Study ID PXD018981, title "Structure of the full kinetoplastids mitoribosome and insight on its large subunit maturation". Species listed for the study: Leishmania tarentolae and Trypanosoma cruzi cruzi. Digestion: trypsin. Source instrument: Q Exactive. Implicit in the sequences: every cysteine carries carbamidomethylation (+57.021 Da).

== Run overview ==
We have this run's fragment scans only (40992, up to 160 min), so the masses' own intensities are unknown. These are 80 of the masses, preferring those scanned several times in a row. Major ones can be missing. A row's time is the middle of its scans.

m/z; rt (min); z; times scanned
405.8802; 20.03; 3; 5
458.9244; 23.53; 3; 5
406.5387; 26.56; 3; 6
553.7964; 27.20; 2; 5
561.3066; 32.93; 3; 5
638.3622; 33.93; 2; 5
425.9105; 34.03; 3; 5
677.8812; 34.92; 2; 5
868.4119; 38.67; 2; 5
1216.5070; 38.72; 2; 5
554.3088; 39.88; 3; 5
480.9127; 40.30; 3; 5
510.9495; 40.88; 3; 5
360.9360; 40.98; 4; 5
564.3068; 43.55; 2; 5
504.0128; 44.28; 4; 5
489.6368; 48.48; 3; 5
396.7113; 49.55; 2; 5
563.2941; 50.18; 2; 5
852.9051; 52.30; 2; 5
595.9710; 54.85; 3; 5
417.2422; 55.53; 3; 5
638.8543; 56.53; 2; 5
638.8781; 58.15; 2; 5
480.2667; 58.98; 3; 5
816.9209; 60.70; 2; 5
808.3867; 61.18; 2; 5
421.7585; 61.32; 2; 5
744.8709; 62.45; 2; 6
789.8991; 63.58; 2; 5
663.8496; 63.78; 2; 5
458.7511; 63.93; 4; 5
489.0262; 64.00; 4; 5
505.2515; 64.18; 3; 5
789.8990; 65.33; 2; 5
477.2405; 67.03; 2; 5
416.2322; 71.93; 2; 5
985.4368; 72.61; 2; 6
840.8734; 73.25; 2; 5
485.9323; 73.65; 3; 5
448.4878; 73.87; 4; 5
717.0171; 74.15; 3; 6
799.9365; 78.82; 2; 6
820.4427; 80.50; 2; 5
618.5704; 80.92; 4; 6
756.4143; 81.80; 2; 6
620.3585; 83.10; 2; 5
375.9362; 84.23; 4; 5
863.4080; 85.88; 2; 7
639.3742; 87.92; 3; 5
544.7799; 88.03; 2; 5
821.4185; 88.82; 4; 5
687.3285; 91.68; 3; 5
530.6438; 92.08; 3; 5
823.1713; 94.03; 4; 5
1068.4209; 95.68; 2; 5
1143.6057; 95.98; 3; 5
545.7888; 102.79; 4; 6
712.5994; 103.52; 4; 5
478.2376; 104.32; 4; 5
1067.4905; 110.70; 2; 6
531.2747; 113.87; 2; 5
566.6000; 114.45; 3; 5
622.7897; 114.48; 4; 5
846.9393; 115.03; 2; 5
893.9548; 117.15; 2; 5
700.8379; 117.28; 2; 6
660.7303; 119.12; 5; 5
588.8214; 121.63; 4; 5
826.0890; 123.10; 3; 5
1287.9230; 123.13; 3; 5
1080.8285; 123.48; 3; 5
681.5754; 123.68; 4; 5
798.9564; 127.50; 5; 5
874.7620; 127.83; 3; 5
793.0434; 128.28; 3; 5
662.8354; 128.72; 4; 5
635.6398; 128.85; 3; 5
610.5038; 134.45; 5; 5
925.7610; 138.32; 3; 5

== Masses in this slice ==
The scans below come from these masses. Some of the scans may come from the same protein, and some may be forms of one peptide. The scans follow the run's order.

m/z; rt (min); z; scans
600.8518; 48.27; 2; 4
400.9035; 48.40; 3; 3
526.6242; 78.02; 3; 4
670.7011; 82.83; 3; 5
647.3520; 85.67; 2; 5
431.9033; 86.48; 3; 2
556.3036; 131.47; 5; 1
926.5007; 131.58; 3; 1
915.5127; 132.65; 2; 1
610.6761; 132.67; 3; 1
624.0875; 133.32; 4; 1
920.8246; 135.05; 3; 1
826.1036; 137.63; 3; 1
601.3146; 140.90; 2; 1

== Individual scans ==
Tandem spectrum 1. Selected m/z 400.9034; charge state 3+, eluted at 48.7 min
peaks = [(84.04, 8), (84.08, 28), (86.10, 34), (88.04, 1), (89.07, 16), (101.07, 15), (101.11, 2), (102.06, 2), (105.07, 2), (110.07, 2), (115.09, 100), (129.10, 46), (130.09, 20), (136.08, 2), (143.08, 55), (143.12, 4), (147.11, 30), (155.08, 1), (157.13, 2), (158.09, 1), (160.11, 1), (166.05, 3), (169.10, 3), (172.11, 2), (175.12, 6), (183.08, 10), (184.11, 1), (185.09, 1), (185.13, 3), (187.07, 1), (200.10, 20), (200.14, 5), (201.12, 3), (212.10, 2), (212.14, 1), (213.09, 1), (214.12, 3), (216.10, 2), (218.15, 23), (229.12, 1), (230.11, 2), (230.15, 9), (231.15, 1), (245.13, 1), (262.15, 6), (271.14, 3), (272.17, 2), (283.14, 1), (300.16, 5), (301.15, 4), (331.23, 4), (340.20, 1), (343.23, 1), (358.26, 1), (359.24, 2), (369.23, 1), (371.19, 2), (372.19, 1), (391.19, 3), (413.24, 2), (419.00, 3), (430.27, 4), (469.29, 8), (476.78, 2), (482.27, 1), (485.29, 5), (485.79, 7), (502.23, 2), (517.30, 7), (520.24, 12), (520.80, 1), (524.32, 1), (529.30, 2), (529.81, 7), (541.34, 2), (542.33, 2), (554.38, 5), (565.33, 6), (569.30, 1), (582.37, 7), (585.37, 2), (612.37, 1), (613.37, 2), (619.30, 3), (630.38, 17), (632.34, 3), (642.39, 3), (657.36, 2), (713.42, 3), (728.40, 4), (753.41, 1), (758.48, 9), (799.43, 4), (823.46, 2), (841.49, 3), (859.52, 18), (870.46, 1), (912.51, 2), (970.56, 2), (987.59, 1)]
What each peak is: 147.11 [y1]; 218.15 [y2]; 331.23 [y3]; 517.30 [y5]; 630.38 [y6]; 758.48 [y7]; 859.52 [y8]; 430.27 [y8++]; 987.59 [y9]; 529.81 [y10++]; 565.33 [y11++]; 143.08 [b2]; 214.12 [b3]; 799.43 [b8]; 129.10 [y1-H2O]; 130.09 [y1-NH3]; 200.14 [y2-H2O]; 201.12 [y2-NH3]; 612.37 [y6-H2O]; 970.56 [y9-NH3]; 485.29 [y9-H2O++]; 485.79 [y9-NH3++]; 520.80 [y10-H2O++]; 115.09 [a2]; 157.13 [int. AL-CO]; 172.11 [int. AQ-CO]; 185.13 [int. AL]; 187.07 [int. DA]; 200.10 [int. AQ]; 212.10 [int. QT-H2O]; 212.14 [int. TK-H2O]; 229.12 [int. LD]; 230.11 [int. QT]; 230.15 [int. TK]; 271.14 [int. AAQ]; 283.14 [int. AQT-H2O]; 300.16 [int. LDA]; 301.15 [int. AQT]; 343.23 [int. TKL]; 371.19 [int. DALA]; 372.19 [int. AAQT]; 413.24 [int. LDAL]; 84.04 [Q-NH3 immonium]; 84.08 [K-NH3 immonium]; 86.10 [L/I immonium]; 88.04 [D immonium]; 101.07 [Q immonium]; 101.11 [K immonium]
Sequence: AAAQTKLDALAK, very strong
From: Mitochondrial RNA binding complex 1 subunit (LtaPh_3327400, A0A640KWS6)

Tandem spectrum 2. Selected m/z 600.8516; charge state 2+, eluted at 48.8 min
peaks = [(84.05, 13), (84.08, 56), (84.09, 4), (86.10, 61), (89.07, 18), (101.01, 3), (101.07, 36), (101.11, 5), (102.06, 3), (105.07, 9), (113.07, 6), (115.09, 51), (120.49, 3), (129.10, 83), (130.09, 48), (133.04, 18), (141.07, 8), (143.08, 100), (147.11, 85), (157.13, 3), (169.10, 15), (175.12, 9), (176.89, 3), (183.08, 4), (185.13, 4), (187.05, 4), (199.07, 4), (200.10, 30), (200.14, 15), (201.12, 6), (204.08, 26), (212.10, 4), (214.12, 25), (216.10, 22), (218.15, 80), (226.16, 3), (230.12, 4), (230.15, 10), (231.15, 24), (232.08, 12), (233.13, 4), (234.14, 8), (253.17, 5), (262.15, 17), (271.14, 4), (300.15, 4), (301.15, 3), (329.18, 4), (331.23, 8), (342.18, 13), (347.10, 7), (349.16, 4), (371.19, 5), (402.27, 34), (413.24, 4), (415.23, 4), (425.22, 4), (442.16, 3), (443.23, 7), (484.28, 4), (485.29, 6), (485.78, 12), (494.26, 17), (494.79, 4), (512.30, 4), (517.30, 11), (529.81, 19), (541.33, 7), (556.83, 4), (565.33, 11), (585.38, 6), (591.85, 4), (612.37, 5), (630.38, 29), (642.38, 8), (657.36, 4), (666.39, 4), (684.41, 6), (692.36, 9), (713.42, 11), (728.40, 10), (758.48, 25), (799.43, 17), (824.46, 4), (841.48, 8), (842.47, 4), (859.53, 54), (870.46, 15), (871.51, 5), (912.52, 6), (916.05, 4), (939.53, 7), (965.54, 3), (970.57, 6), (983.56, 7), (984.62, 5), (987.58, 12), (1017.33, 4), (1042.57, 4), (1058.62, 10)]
Same neutral mass as scan 1, in a different charge state and at about the same time. Shared peaks include that scan's y3, y5, y6, y7, y8, y9, y10++ and y11++.
What each peak is: 147.11 [y1]; 218.15 [y2]; 331.23 [y3]; 402.27 [y4]; 517.30 [y5]; 630.38 [y6]; 758.48 [y7]; 859.53 [y8]; 987.58 [y9]; 1058.62 [y10]; 529.81 [y10++]; 565.33 [y11++]; 143.08 [b2]; 214.12 [b3]; 342.18 [b4]; 443.23 [b5]; 684.41 [b7]; 799.43 [b8]; 870.46 [b9]; 983.56 [b10]; 129.10 [y1-H2O]; 130.09 [y1-NH3]; 200.14 [y2-H2O]; 201.12 [y2-NH3]; 612.37 [y6-H2O]; 970.57 [y9-NH3]; 485.29 [y9-H2O++]; 485.78 [y9-NH3++]; 425.22 [b5-H2O]; 666.39 [b7-H2O]; 965.54 [b10-H2O]; 115.09 [a2]; 415.23 [a5]; 842.47 [a9]; 591.85 [prec-H2O++]; 157.13 [int. AL-CO]; 185.13 [int. AL]; 200.10 [int. AQ]; 212.10 [int. QT-H2O]; 230.12 [int. QT]; 230.15 [int. TK]; 271.14 [int. AAQ]; 300.15 [int. LDA]; 301.15 [int. AQT]; 371.19 [int. DALA]; 413.24 [int. LDAL]; 84.05 [Q-NH3 immonium]; 84.08 [K-NH3 immonium]; 86.10 [L/I immonium]; 101.07 [Q immonium]; 101.11 [K immonium]
Sequence: AAAQTKLDALAK, very strong
From: Mitochondrial RNA binding complex 1 subunit (LtaPh_3327400, A0A640KWS6)

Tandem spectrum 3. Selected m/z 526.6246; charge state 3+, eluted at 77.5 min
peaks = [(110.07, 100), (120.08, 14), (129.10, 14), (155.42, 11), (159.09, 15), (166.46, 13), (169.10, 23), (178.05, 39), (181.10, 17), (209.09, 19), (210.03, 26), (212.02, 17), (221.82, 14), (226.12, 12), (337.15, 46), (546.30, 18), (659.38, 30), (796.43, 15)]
What each peak is: 546.30 [y5]; 659.38 [y6]; 796.43 [y7]; 226.12 [b2]; 209.09 [b2-NH3]; 337.15 [b3-NH3]; 169.10 [int. PA]; 110.07 [H immonium]; 120.08 [F immonium]
Sequence: QPQFPAIHIDKAGR, strong
From: Mitochondrial RNA binding complex 1 subunit (LtaPh_3327400, A0A640KWS6)

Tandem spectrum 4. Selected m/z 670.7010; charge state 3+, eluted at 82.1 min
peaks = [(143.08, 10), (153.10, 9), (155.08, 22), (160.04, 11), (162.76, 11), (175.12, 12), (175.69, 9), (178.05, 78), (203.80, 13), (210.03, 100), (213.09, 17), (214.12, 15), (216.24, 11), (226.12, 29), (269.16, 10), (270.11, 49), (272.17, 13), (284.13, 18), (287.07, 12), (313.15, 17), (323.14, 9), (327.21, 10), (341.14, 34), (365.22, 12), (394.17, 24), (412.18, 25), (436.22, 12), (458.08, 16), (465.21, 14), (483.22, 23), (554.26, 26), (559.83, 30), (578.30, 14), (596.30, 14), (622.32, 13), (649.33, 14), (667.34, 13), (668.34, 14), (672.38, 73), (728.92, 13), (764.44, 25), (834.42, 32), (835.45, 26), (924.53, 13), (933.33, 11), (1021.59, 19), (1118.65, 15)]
What each peak is: 175.12 [y1]; 272.17 [y2]; 924.53 [y8]; 1021.59 [y9]; 1118.65 [y10]; 559.83 [y10++]; 672.38 [y13++]; 728.92 [y14++]; 764.44 [y15++]; 155.08 [b2]; 270.11 [b3]; 341.14 [b4]; 412.18 [b5]; 483.22 [b6]; 554.26 [b7]; 667.34 [b8]; 323.14 [b4-H2O]; 394.17 [b5-H2O]; 465.21 [b6-H2O]; 649.33 [b8-H2O]; 313.15 [a4]; 143.08 [int. AA]; 213.09 [int. PD]; 214.12 [int. AAA]; 226.12 [int. PGA]; 284.13 [int. PDA]
Sequence: GPDAAAALPGAPPPGQTLRPR, very strong
From: Mitochondrial RNA binding complex 1 subunit (LtaPh_3327400, A0A640KWS6)

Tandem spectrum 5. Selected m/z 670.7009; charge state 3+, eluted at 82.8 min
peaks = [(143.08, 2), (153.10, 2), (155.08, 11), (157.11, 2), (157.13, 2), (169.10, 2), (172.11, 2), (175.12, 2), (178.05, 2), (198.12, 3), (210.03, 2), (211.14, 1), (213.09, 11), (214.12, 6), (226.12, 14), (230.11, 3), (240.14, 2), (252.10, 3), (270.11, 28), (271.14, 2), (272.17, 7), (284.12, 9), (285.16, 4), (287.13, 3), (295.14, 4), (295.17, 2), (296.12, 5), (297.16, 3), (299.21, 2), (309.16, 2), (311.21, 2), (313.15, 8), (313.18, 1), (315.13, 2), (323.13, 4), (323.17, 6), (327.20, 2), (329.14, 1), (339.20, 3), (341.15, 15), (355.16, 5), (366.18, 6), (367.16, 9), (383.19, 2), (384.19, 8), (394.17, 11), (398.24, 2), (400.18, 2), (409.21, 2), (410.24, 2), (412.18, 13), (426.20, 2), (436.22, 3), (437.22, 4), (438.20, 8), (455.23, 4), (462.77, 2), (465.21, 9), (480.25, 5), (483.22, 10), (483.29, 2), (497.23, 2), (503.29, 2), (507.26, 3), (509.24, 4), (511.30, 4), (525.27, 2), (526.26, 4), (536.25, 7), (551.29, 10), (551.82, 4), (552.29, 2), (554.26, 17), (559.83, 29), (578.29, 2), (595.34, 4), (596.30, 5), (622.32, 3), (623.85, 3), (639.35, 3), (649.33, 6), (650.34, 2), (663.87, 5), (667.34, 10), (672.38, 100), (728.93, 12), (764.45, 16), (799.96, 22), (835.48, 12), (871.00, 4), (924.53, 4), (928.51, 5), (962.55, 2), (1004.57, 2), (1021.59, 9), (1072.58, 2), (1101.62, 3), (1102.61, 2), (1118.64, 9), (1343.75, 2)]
Same precursor as scan 4. Shared peaks include that scan's y2, y8, y9, y10, y10++, y13++, y14++ and y15++.
What each peak is: 175.12 [y1]; 272.17 [y2]; 924.53 [y8]; 462.77 [y8++]; 1021.59 [y9]; 511.30 [y9++]; 1118.64 [y10]; 559.83 [y10++]; 595.34 [y11++]; 623.85 [y12++]; 1343.75 [y13]; 672.38 [y13++]; 728.93 [y14++]; 764.45 [y15++]; 799.96 [y16++]; 835.48 [y17++]; 871.00 [y18++]; 928.51 [y19++]; 155.08 [b2]; 270.11 [b3]; 341.15 [b4]; 412.18 [b5]; 483.22 [b6]; 554.26 [b7]; 667.34 [b8]; 157.11 [y1-H2O]; 1004.57 [y9-NH3]; 1101.62 [y10-NH3]; 663.87 [y13-NH3++]; 252.10 [b3-H2O]; 323.13 [b4-H2O]; 394.17 [b5-H2O]; 465.21 [b6-H2O]; 536.25 [b7-H2O]; 649.33 [b8-H2O]; 313.15 [a4]; 384.19 [a5]; 455.23 [a6]; 526.26 [a7]; 639.35 [a8]; 143.08 [int. AA]; 169.10 [int. AP]; 211.14 [int. LP]; 213.09 [int. PD]; 214.12 [int. AAA]; 226.12 [int. PGA]; 230.11 [int. QT]; 284.12 [int. PDA]; 285.16 [int. AAAA]; 287.13 [int. GQT]; 323.17 [int. PGAP]; 327.20 [int. AAAL]; 329.14 [int. DAAA]; 339.20 [int. ALPG]; 355.16 [int. PDAA]; 426.20 [int. PDAAA]; 497.23 [int. PDAAAA]; 578.29 [int. PPPGQT]
Sequence: GPDAAAALPGAPPPGQTLRPR, very strong
From: Mitochondrial RNA binding complex 1 subunit (LtaPh_3327400, A0A640KWS6)

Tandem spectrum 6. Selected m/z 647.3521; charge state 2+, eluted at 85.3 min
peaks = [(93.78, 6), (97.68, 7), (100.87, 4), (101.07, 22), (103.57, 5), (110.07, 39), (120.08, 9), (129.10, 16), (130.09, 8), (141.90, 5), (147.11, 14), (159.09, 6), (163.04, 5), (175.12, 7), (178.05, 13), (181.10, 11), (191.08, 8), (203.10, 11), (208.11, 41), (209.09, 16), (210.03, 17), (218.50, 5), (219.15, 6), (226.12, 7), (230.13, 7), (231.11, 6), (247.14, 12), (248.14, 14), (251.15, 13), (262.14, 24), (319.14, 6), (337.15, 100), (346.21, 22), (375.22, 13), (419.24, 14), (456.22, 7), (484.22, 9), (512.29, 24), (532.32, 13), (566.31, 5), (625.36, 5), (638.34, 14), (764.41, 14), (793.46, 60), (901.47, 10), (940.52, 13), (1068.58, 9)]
Relative to scan 3, the neutral mass is about 284.16 Da lighter. Recurring here: scan 3's b2. Shifted by that mass: scan 3's y5 to 262.14 (y2 here), y6 to 375.22 (y3 here).
What each peak is: 147.11 [y1]; 262.14 [y2]; 375.22 [y3]; 512.29 [y4]; 625.36 [y5]; 793.46 [y7]; 940.52 [y8]; 1068.58 [y9]; 226.12 [b2]; 129.10 [y1-H2O]; 130.09 [y1-NH3]; 208.11 [b2-H2O]; 209.09 [b2-NH3]; 337.15 [b3-NH3]; 484.22 [b4-NH3]; 764.41 [b7-H2O]; 901.47 [b8-H2O]; 101.07 [a1]; 638.34 [prec-H2O++]; 251.15 [int. IH]; 419.24 [int. PAIH]; 532.32 [int. PAIHI]; 110.07 [H immonium]; 120.08 [F immonium]
Sequence: QPQFPAIHIDK, very strong
From: Mitochondrial RNA binding complex 1 subunit (LtaPh_3327400, A0A640KWS6)

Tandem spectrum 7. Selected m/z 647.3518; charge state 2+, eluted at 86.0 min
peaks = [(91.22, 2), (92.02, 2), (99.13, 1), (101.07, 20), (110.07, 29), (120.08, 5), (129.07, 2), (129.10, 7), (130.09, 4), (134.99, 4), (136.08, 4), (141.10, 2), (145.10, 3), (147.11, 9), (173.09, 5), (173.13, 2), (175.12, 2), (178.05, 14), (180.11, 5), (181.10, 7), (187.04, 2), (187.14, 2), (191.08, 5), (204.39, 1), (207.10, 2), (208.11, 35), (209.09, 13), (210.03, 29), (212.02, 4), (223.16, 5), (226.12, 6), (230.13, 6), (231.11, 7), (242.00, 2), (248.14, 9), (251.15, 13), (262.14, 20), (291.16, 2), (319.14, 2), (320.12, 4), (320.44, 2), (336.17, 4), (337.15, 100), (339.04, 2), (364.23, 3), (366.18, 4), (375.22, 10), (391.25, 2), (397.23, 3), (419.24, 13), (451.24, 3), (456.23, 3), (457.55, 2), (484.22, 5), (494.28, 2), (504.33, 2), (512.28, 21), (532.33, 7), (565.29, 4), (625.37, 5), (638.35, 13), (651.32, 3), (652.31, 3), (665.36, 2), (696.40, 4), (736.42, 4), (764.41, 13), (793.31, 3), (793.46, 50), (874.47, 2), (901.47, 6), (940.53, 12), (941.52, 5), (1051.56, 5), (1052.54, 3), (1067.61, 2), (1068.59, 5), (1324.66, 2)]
Same precursor as scan 6. The peaks in common include that scan's y1, y2, y3, y4, y5, y7, y8 and y9.
What each peak is: 147.11 [y1]; 262.14 [y2]; 375.22 [y3]; 512.28 [y4]; 625.37 [y5]; 696.40 [y6]; 793.46 [y7]; 397.23 [y7++]; 940.53 [y8]; 1068.59 [y9]; 226.12 [b2]; 129.10 [y1-H2O]; 130.09 [y1-NH3]; 494.28 [y4-H2O]; 1051.56 [y9-NH3]; 208.11 [b2-H2O]; 209.09 [b2-NH3]; 336.17 [b3-H2O]; 337.15 [b3-NH3]; 484.22 [b4-NH3]; 651.32 [b6-H2O]; 652.31 [b6-NH3]; 764.41 [b7-H2O]; 901.47 [b8-H2O]; 451.24 [b8-H2O++]; 565.29 [b10-H2O++]; 101.07 [a1]; 638.35 [prec-H2O++]; 223.16 [int. IH-CO]; 251.15 [int. IH]; 364.23 [int. IHI]; 366.18 [int. HID]; 419.24 [int. PAIH]; 532.33 [int. PAIHI]; 110.07 [H immonium]; 120.08 [F immonium]
Sequence: QPQFPAIHIDK, very strong
From: Mitochondrial RNA binding complex 1 subunit (LtaPh_3327400, A0A640KWS6)

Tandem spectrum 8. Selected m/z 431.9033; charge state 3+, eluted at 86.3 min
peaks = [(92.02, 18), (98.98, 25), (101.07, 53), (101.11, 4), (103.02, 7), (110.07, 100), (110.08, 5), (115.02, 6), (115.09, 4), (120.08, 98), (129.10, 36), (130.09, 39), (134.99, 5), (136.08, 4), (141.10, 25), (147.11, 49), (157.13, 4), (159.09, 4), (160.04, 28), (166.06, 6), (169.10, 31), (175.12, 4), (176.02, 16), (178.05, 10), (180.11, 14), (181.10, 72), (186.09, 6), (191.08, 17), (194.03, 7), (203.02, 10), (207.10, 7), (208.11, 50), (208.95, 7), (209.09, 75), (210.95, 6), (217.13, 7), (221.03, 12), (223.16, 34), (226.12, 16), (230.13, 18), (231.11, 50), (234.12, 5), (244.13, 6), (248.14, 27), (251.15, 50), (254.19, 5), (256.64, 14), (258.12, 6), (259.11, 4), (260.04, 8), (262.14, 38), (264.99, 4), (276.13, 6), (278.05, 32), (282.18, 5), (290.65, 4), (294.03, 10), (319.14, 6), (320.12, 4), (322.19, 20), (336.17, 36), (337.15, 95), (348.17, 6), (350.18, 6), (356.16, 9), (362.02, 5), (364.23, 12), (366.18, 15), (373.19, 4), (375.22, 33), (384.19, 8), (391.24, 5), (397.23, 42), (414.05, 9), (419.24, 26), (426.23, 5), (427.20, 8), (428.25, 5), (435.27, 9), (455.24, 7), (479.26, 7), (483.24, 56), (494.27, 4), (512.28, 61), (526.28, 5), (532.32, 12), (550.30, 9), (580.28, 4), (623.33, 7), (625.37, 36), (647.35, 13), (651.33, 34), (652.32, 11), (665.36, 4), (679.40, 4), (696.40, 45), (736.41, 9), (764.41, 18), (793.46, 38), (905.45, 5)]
The same neutral mass as scan 7, in a different charge state and at about the same time. Shared peaks include scan 7's y1, y2, y3, y4, y5, y6, y7 and y7++.
What each peak is: 147.11 [y1]; 262.14 [y2]; 375.22 [y3]; 512.28 [y4]; 256.64 [y4++]; 625.37 [y5]; 696.40 [y6]; 793.46 [y7]; 397.23 [y7++]; 226.12 [b2]; 129.10 [y1-H2O]; 130.09 [y1-NH3]; 244.13 [y2-H2O]; 494.27 [y4-H2O]; 526.28 [y9-NH3++]; 208.11 [b2-H2O]; 209.09 [b2-NH3]; 336.17 [b3-H2O]; 337.15 [b3-NH3]; 483.24 [b4-H2O]; 580.28 [b5-H2O]; 651.33 [b6-H2O]; 764.41 [b7-H2O]; 101.07 [a1]; 426.23 [prec-NH3+++]; 647.35 [prec++]; 141.10 [int. PA-CO]; 169.10 [int. PA]; 223.16 [int. IH-CO]; 248.14 [int. QF-CO]; 251.15 [int. IH]; 276.13 [int. QF]; 282.18 [int. PAI]; 322.19 [int. AIH]; 364.23 [int. IHI]; 366.18 [int. HID]; 373.19 [int. PQF]; 419.24 [int. PAIH]; 435.27 [int. AIHI]; 479.26 [int. IHID]; 532.32 [int. PAIHI]; 101.11 [K immonium]; 110.07 [H immonium]; 120.08 [F immonium]
Sequence: QPQFPAIHIDK, very strong
From: Mitochondrial RNA binding complex 1 subunit (LtaPh_3327400, A0A640KWS6)

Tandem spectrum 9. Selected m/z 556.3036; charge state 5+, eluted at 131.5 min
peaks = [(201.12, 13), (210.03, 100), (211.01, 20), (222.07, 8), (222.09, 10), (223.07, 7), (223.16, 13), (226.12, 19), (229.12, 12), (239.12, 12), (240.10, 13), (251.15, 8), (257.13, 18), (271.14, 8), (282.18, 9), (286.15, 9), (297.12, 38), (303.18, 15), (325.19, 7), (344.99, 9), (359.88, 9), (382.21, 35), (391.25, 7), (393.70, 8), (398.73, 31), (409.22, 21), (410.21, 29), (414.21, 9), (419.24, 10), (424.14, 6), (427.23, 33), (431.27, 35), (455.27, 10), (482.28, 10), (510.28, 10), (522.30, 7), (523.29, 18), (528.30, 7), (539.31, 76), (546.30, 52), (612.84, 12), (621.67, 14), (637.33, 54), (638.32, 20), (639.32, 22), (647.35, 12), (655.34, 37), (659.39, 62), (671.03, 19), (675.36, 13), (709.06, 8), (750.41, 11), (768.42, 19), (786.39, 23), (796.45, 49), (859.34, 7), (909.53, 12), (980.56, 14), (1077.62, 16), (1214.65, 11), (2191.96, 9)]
Against scan 3, this peptide measures about 1199.63 Da heavier. Shared peaks include scan 3's y5, y6 and y7.
What each peak is: 303.18 [y3]; 431.27 [y4]; 546.30 [y5]; 659.39 [y6]; 796.45 [y7]; 398.73 [y7++]; 909.53 [y8]; 455.27 [y8++]; 980.56 [y9]; 1077.62 [y10]; 539.31 [y10++]; 359.88 [y10+++]; 612.84 [y11++]; 621.67 [y16+++]; 257.13 [b2]; 427.23 [b4]; 655.34 [b6]; 768.42 [b7]; 528.30 [y5-H2O]; 239.12 [b2-H2O]; 240.10 [b2-NH3]; 297.12 [b3-NH3]; 409.22 [b4-H2O]; 410.21 [b4-NH3]; 522.30 [b5-H2O]; 523.29 [b5-NH3]; 637.33 [b6-H2O]; 638.32 [b6-NH3]; 750.41 [b7-H2O]; 286.15 [a3]; 201.12 [int. LD-CO]; 223.16 [int. IH-CO]; 226.12 [int. QP]; 229.12 [int. LD]; 251.15 [int. IH]; 282.18 [int. PAI]; 414.21 [int. ERQ]; 419.24 [int. PAIH]; 510.28 [int. RQPQ]
Sequence: QQGLLDLFERQPQFPAIHIDKAGR, very strong
From: Mitochondrial RNA binding complex 1 subunit (LtaPh_3327400, A0A640KWS6)

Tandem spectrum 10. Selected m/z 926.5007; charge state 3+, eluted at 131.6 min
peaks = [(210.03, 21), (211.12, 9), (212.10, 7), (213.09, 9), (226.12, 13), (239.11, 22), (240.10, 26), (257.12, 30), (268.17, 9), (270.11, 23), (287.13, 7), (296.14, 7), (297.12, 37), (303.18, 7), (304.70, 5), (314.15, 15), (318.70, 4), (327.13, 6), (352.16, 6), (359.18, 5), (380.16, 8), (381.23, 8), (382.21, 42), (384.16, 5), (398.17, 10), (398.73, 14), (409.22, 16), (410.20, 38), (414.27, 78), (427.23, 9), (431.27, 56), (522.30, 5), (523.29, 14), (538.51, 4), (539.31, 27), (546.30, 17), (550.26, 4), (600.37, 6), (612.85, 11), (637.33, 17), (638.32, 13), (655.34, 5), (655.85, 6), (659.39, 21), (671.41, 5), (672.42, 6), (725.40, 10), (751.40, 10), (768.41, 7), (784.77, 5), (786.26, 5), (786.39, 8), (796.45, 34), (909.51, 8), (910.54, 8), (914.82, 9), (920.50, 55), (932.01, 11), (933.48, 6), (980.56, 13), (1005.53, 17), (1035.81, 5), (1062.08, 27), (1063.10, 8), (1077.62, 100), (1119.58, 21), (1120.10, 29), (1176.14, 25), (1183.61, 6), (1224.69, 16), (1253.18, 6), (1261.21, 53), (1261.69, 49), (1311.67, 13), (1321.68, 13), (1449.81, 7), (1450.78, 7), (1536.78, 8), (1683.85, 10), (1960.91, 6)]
Same neutral mass as scan 9, in a different charge state and at about the same time. Shared peaks include that scan's y5, y6, y7, y7++, y9, y10, y10++ and y11++.
What each peak is: 303.18 [y3]; 431.27 [y4]; 546.30 [y5]; 659.39 [y6]; 796.45 [y7]; 398.73 [y7++]; 980.56 [y9]; 1077.62 [y10]; 539.31 [y10++]; 1224.69 [y11]; 612.85 [y11++]; 1449.81 [y13]; 725.40 [y13++]; 932.01 [y16++]; 1005.53 [y17++]; 1062.08 [y18++]; 1119.58 [y19++]; 1176.14 [y20++]; 1261.21 [y22++]; 257.12 [b2]; 314.15 [b3]; 427.23 [b4]; 655.34 [b6]; 239.11 [b2-H2O]; 240.10 [b2-NH3]; 296.14 [b3-H2O]; 297.12 [b3-NH3]; 409.22 [b4-H2O]; 410.20 [b4-NH3]; 522.30 [b5-H2O]; 523.29 [b5-NH3]; 637.33 [b6-H2O]; 638.32 [b6-NH3]; 751.40 [b7-NH3]; 1183.61 [b10-NH3]; 1311.67 [b11-NH3]; 655.85 [b11-H2O++]; 1536.78 [b13-NH3]; 1683.85 [b14-NH3]; 920.50 [prec-H2O+++]; 226.12 [int. QP]
Sequence: QQGLLDLFERQPQFPAIHIDKAGR, very strong
From: Mitochondrial RNA binding complex 1 subunit (LtaPh_3327400, A0A640KWS6)

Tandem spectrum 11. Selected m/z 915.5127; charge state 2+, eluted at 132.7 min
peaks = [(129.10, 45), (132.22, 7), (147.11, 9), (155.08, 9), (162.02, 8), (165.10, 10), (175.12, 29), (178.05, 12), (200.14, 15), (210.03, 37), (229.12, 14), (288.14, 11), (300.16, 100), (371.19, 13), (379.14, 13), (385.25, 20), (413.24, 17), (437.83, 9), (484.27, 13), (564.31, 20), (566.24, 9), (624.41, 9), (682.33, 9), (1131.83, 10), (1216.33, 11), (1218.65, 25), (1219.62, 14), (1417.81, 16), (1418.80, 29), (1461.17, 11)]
What each peak is: 175.12 [y1]; 564.31 [y4]; 1218.65 [y10]; 229.12 [b2]; 300.16 [b3]; 413.24 [b4]; 484.27 [b5]; 385.25 [a4]; 200.14 [int. AK]; 371.19 [int. DALA]
Sequence: LDALAKQQGLLDLFER, strong
From: Mitochondrial RNA binding complex 1 subunit (LtaPh_3327400, A0A640KWS6)

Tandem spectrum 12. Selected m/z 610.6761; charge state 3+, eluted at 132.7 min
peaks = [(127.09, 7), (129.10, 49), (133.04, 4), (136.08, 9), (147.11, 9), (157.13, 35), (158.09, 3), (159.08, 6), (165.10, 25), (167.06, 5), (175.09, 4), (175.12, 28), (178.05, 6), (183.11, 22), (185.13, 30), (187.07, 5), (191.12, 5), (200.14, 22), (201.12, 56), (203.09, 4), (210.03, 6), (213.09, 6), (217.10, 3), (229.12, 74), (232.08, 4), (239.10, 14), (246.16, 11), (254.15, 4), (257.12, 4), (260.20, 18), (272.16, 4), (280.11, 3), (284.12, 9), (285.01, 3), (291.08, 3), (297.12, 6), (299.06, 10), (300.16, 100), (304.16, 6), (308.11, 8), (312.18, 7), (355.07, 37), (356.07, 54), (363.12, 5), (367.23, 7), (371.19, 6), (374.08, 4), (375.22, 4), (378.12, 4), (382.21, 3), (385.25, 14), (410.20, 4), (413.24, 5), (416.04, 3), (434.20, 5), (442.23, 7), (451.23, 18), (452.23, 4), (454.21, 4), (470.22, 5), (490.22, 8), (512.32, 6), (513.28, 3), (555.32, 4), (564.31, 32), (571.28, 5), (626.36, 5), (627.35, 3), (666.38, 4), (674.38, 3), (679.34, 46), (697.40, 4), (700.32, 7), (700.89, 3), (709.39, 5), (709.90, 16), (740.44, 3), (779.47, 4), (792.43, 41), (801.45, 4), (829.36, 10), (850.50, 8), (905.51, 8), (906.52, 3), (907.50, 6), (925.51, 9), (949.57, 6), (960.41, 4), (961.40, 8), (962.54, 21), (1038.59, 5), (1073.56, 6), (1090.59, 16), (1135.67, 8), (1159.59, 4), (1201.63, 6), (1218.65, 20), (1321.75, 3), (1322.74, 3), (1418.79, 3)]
Same neutral mass as scan 11, in a different charge state and at about the same time. Recurring here: that scan's b2, b3, b4, y1, y4 and y10.
What each peak is: 175.12 [y1]; 304.16 [y2]; 451.23 [y3]; 564.31 [y4]; 679.34 [y5]; 792.43 [y6]; 905.51 [y7]; 962.54 [y8]; 1090.59 [y9]; 1218.65 [y10]; 709.39 [y12++]; 801.45 [y14++]; 229.12 [b2]; 300.16 [b3]; 413.24 [b4]; 925.51 [b9]; 1038.59 [b10]; 158.09 [y1-NH3]; 434.20 [y3-NH3]; 1073.56 [y9-NH3]; 1201.63 [y10-NH3]; 907.50 [b9-H2O]; 201.12 [a2]; 272.16 [a3]; 385.25 [a4]; 157.13 [int. AL-CO]; 159.08 [int. DA-CO]; 185.13 [int. AL]; 187.07 [int. DA]; 200.14 [int. AK]; 257.12 [int. QQ]; 371.19 [int. DALA]
Sequence: LDALAKQQGLLDLFER, very strong
From: Mitochondrial RNA binding complex 1 subunit (LtaPh_3327400, A0A640KWS6)

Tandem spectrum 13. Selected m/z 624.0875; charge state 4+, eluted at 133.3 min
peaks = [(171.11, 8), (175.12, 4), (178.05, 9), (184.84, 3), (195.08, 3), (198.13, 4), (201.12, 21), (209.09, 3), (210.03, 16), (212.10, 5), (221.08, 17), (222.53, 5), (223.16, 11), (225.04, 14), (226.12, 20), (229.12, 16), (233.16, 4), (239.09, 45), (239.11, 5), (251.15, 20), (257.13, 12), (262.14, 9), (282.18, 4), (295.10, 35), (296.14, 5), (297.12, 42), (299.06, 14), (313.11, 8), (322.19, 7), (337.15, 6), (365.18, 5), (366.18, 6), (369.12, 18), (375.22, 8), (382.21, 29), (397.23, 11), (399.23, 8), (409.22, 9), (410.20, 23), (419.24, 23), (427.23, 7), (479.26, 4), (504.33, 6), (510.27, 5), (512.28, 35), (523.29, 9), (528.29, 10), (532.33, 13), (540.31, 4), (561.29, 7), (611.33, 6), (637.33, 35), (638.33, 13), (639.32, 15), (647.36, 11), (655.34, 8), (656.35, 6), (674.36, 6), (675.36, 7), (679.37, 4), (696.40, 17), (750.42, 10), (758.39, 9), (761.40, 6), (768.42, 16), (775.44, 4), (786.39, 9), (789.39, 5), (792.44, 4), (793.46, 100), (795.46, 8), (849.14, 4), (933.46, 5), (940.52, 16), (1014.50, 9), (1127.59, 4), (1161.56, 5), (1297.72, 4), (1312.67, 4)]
Compared with scan 10, this peptide measures about 284.16 Da lighter. The peaks in common include scan 10's b2, b4 and b6. Moved by the same mass: that scan's y5 to 262.14 (y2 here), y6 to 375.22 (y3 here), y7 to 512.28 (y4 here), y9 to 696.40 (y6 here), y10 to 793.46 (y7 here).
What each peak is: 262.14 [y2]; 375.22 [y3]; 512.28 [y4]; 696.40 [y6]; 793.46 [y7]; 397.23 [y7++]; 940.52 [y8]; 647.36 [y11++]; 257.13 [b2]; 427.23 [b4]; 540.31 [b5]; 655.34 [b6]; 768.42 [b7]; 679.37 [y6-NH3]; 775.44 [y7-H2O]; 239.11 [b2-H2O]; 296.14 [b3-H2O]; 297.12 [b3-NH3]; 409.22 [b4-H2O]; 410.20 [b4-NH3]; 523.29 [b5-NH3]; 637.33 [b6-H2O]; 750.42 [b7-H2O]; 656.35 [b11-NH3++]; 171.11 [int. GL]; 198.13 [int. QP-CO]; 201.12 [int. LD-CO]; 223.16 [int. IH-CO]; 226.12 [int. QP]; 229.12 [int. LD]; 251.15 [int. IH]; 282.18 [int. PAI]; 322.19 [int. AIH]; 366.18 [int. HID]; 419.24 [int. PAIH]; 479.26 [int. IHID]; 532.33 [int. PAIHI]
Sequence: QQGLLDLFERQPQFPAIHIDK, very strong
From: Mitochondrial RNA binding complex 1 subunit (LtaPh_3327400, A0A640KWS6)

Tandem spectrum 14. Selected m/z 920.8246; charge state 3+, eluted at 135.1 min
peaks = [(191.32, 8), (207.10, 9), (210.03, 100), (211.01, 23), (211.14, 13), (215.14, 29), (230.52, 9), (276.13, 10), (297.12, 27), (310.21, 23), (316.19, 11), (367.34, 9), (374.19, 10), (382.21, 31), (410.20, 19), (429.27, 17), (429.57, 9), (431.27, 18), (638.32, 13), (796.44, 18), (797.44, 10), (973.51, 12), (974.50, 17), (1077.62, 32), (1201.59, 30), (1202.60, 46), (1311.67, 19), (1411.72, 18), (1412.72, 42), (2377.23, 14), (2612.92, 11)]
Against scan 10, the neutral mass is about 17.03 Da lighter. Shared peaks include scan 10's y4, y7 and y10. Moved by the same mass: scan 10's b3 to 297.12, b4 to 410.20, b6 to 638.32.
What each peak is: 431.27 [y4]; 796.44 [y7]; 1077.62 [y10]; 297.12 [b3]; 410.20 [b4]; 638.32 [b6]; 1311.67 [b11]; 974.50 [b17-NH3++]; 382.21 [a4]
Sequence: [Gln->pyro-Glu]-QQGLLDLFERQPQFPAIHIDKAGR, strong
From: Mitochondrial RNA binding complex 1 subunit (LtaPh_3327400, A0A640KWS6)

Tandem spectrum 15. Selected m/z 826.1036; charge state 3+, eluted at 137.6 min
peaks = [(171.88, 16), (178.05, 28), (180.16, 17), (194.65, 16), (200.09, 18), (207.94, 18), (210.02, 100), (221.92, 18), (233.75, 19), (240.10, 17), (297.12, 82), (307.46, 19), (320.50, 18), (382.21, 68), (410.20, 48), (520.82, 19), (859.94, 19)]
What each peak is: 240.10 [b2]; 297.12 [b3]; 410.20 [b4]; 382.21 [a4]
Sequence: [Gln->pyro-Glu]-QQGLLDLFERQPQFPAIHIDK, weak
From: Mitochondrial RNA binding complex 1 subunit (LtaPh_3327400, A0A640KWS6), if the peptide is right

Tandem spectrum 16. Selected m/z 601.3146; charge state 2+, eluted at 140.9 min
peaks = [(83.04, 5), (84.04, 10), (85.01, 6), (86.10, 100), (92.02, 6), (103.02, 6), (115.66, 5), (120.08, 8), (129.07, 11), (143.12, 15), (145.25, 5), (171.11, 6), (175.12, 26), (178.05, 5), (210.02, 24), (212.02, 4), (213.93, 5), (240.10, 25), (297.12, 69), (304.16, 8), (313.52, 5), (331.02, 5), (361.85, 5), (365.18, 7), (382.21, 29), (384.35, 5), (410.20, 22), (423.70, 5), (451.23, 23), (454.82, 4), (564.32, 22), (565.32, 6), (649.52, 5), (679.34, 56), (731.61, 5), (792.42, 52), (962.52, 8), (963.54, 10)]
Compared with scan 12, the neutral mass is about 628.39 Da lighter. Shared peaks include that scan's y1, y2, y3, y5, y6 and y8. Moved by the same mass: scan 12's b9 to 297.12 (b3 here), b10 to 410.20 (b4 here).
What each peak is: 175.12 [y1]; 304.16 [y2]; 451.23 [y3]; 679.34 [y5]; 792.42 [y6]; 962.52 [y8]; 240.10 [b2]; 297.12 [b3]; 410.20 [b4]; 84.04 [a1]; 382.21 [a4]; 143.12 [int. GL-CO]; 171.11 [int. GL]; 86.10 [L/I immonium]; 120.08 [F immonium]
Sequence: [Gln->pyro-Glu]-QQGLLDLFER, very strong
From: Mitochondrial RNA binding complex 1 subunit (LtaPh_3327400, A0A640KWS6)

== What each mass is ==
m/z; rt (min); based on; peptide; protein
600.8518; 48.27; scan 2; AAAQTKLDALAK; Mitochondrial RNA binding complex 1 subunit (A0A640KWS6)
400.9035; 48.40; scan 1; AAAQTKLDALAK; Mitochondrial RNA binding complex 1 subunit (A0A640KWS6)
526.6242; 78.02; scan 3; QPQFPAIHIDKAGR; Mitochondrial RNA binding complex 1 subunit (A0A640KWS6)
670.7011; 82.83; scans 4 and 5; GPDAAAALPGAPPPGQTLRPR; Mitochondrial RNA binding complex 1 subunit (A0A640KWS6)
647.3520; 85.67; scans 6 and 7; QPQFPAIHIDK; Mitochondrial RNA binding complex 1 subunit (A0A640KWS6)
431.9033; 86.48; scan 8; QPQFPAIHIDK; Mitochondrial RNA binding complex 1 subunit (A0A640KWS6)
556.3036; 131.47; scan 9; QQGLLDLFERQPQFPAIHIDKAGR; Mitochondrial RNA binding complex 1 subunit (A0A640KWS6)
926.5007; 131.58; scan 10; QQGLLDLFERQPQFPAIHIDKAGR; Mitochondrial RNA binding complex 1 subunit (A0A640KWS6)
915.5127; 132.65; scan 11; LDALAKQQGLLDLFER; Mitochondrial RNA binding complex 1 subunit (A0A640KWS6)
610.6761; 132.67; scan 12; LDALAKQQGLLDLFER; Mitochondrial RNA binding complex 1 subunit (A0A640KWS6)
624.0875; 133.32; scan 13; QQGLLDLFERQPQFPAIHIDK; Mitochondrial RNA binding complex 1 subunit (A0A640KWS6)
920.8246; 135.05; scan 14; [Gln->pyro-Glu]-QQGLLDLFERQPQFPAIHIDKAGR; Mitochondrial RNA binding complex 1 subunit (A0A640KWS6)
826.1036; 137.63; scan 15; [Gln->pyro-Glu]-QQGLLDLFERQPQFPAIHIDK (uncertain); Mitochondrial RNA binding complex 1 subunit (A0A640KWS6), if the peptide is right
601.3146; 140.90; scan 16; [Gln->pyro-Glu]-QQGLLDLFER; Mitochondrial RNA binding complex 1 subunit (A0A640KWS6)

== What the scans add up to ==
- Scans 1, 2, 3, 4, 5, 6, 7, 8, 9, 10, 11, 12, 13, 14 and 16: 8 peptides of Mitochondrial RNA binding complex 1 subunit (LtaPh_3327400, A0A640KWS6). These scans cover residues 220-240 and 253-288 of its 845 residues. Scan 15 may belong here too.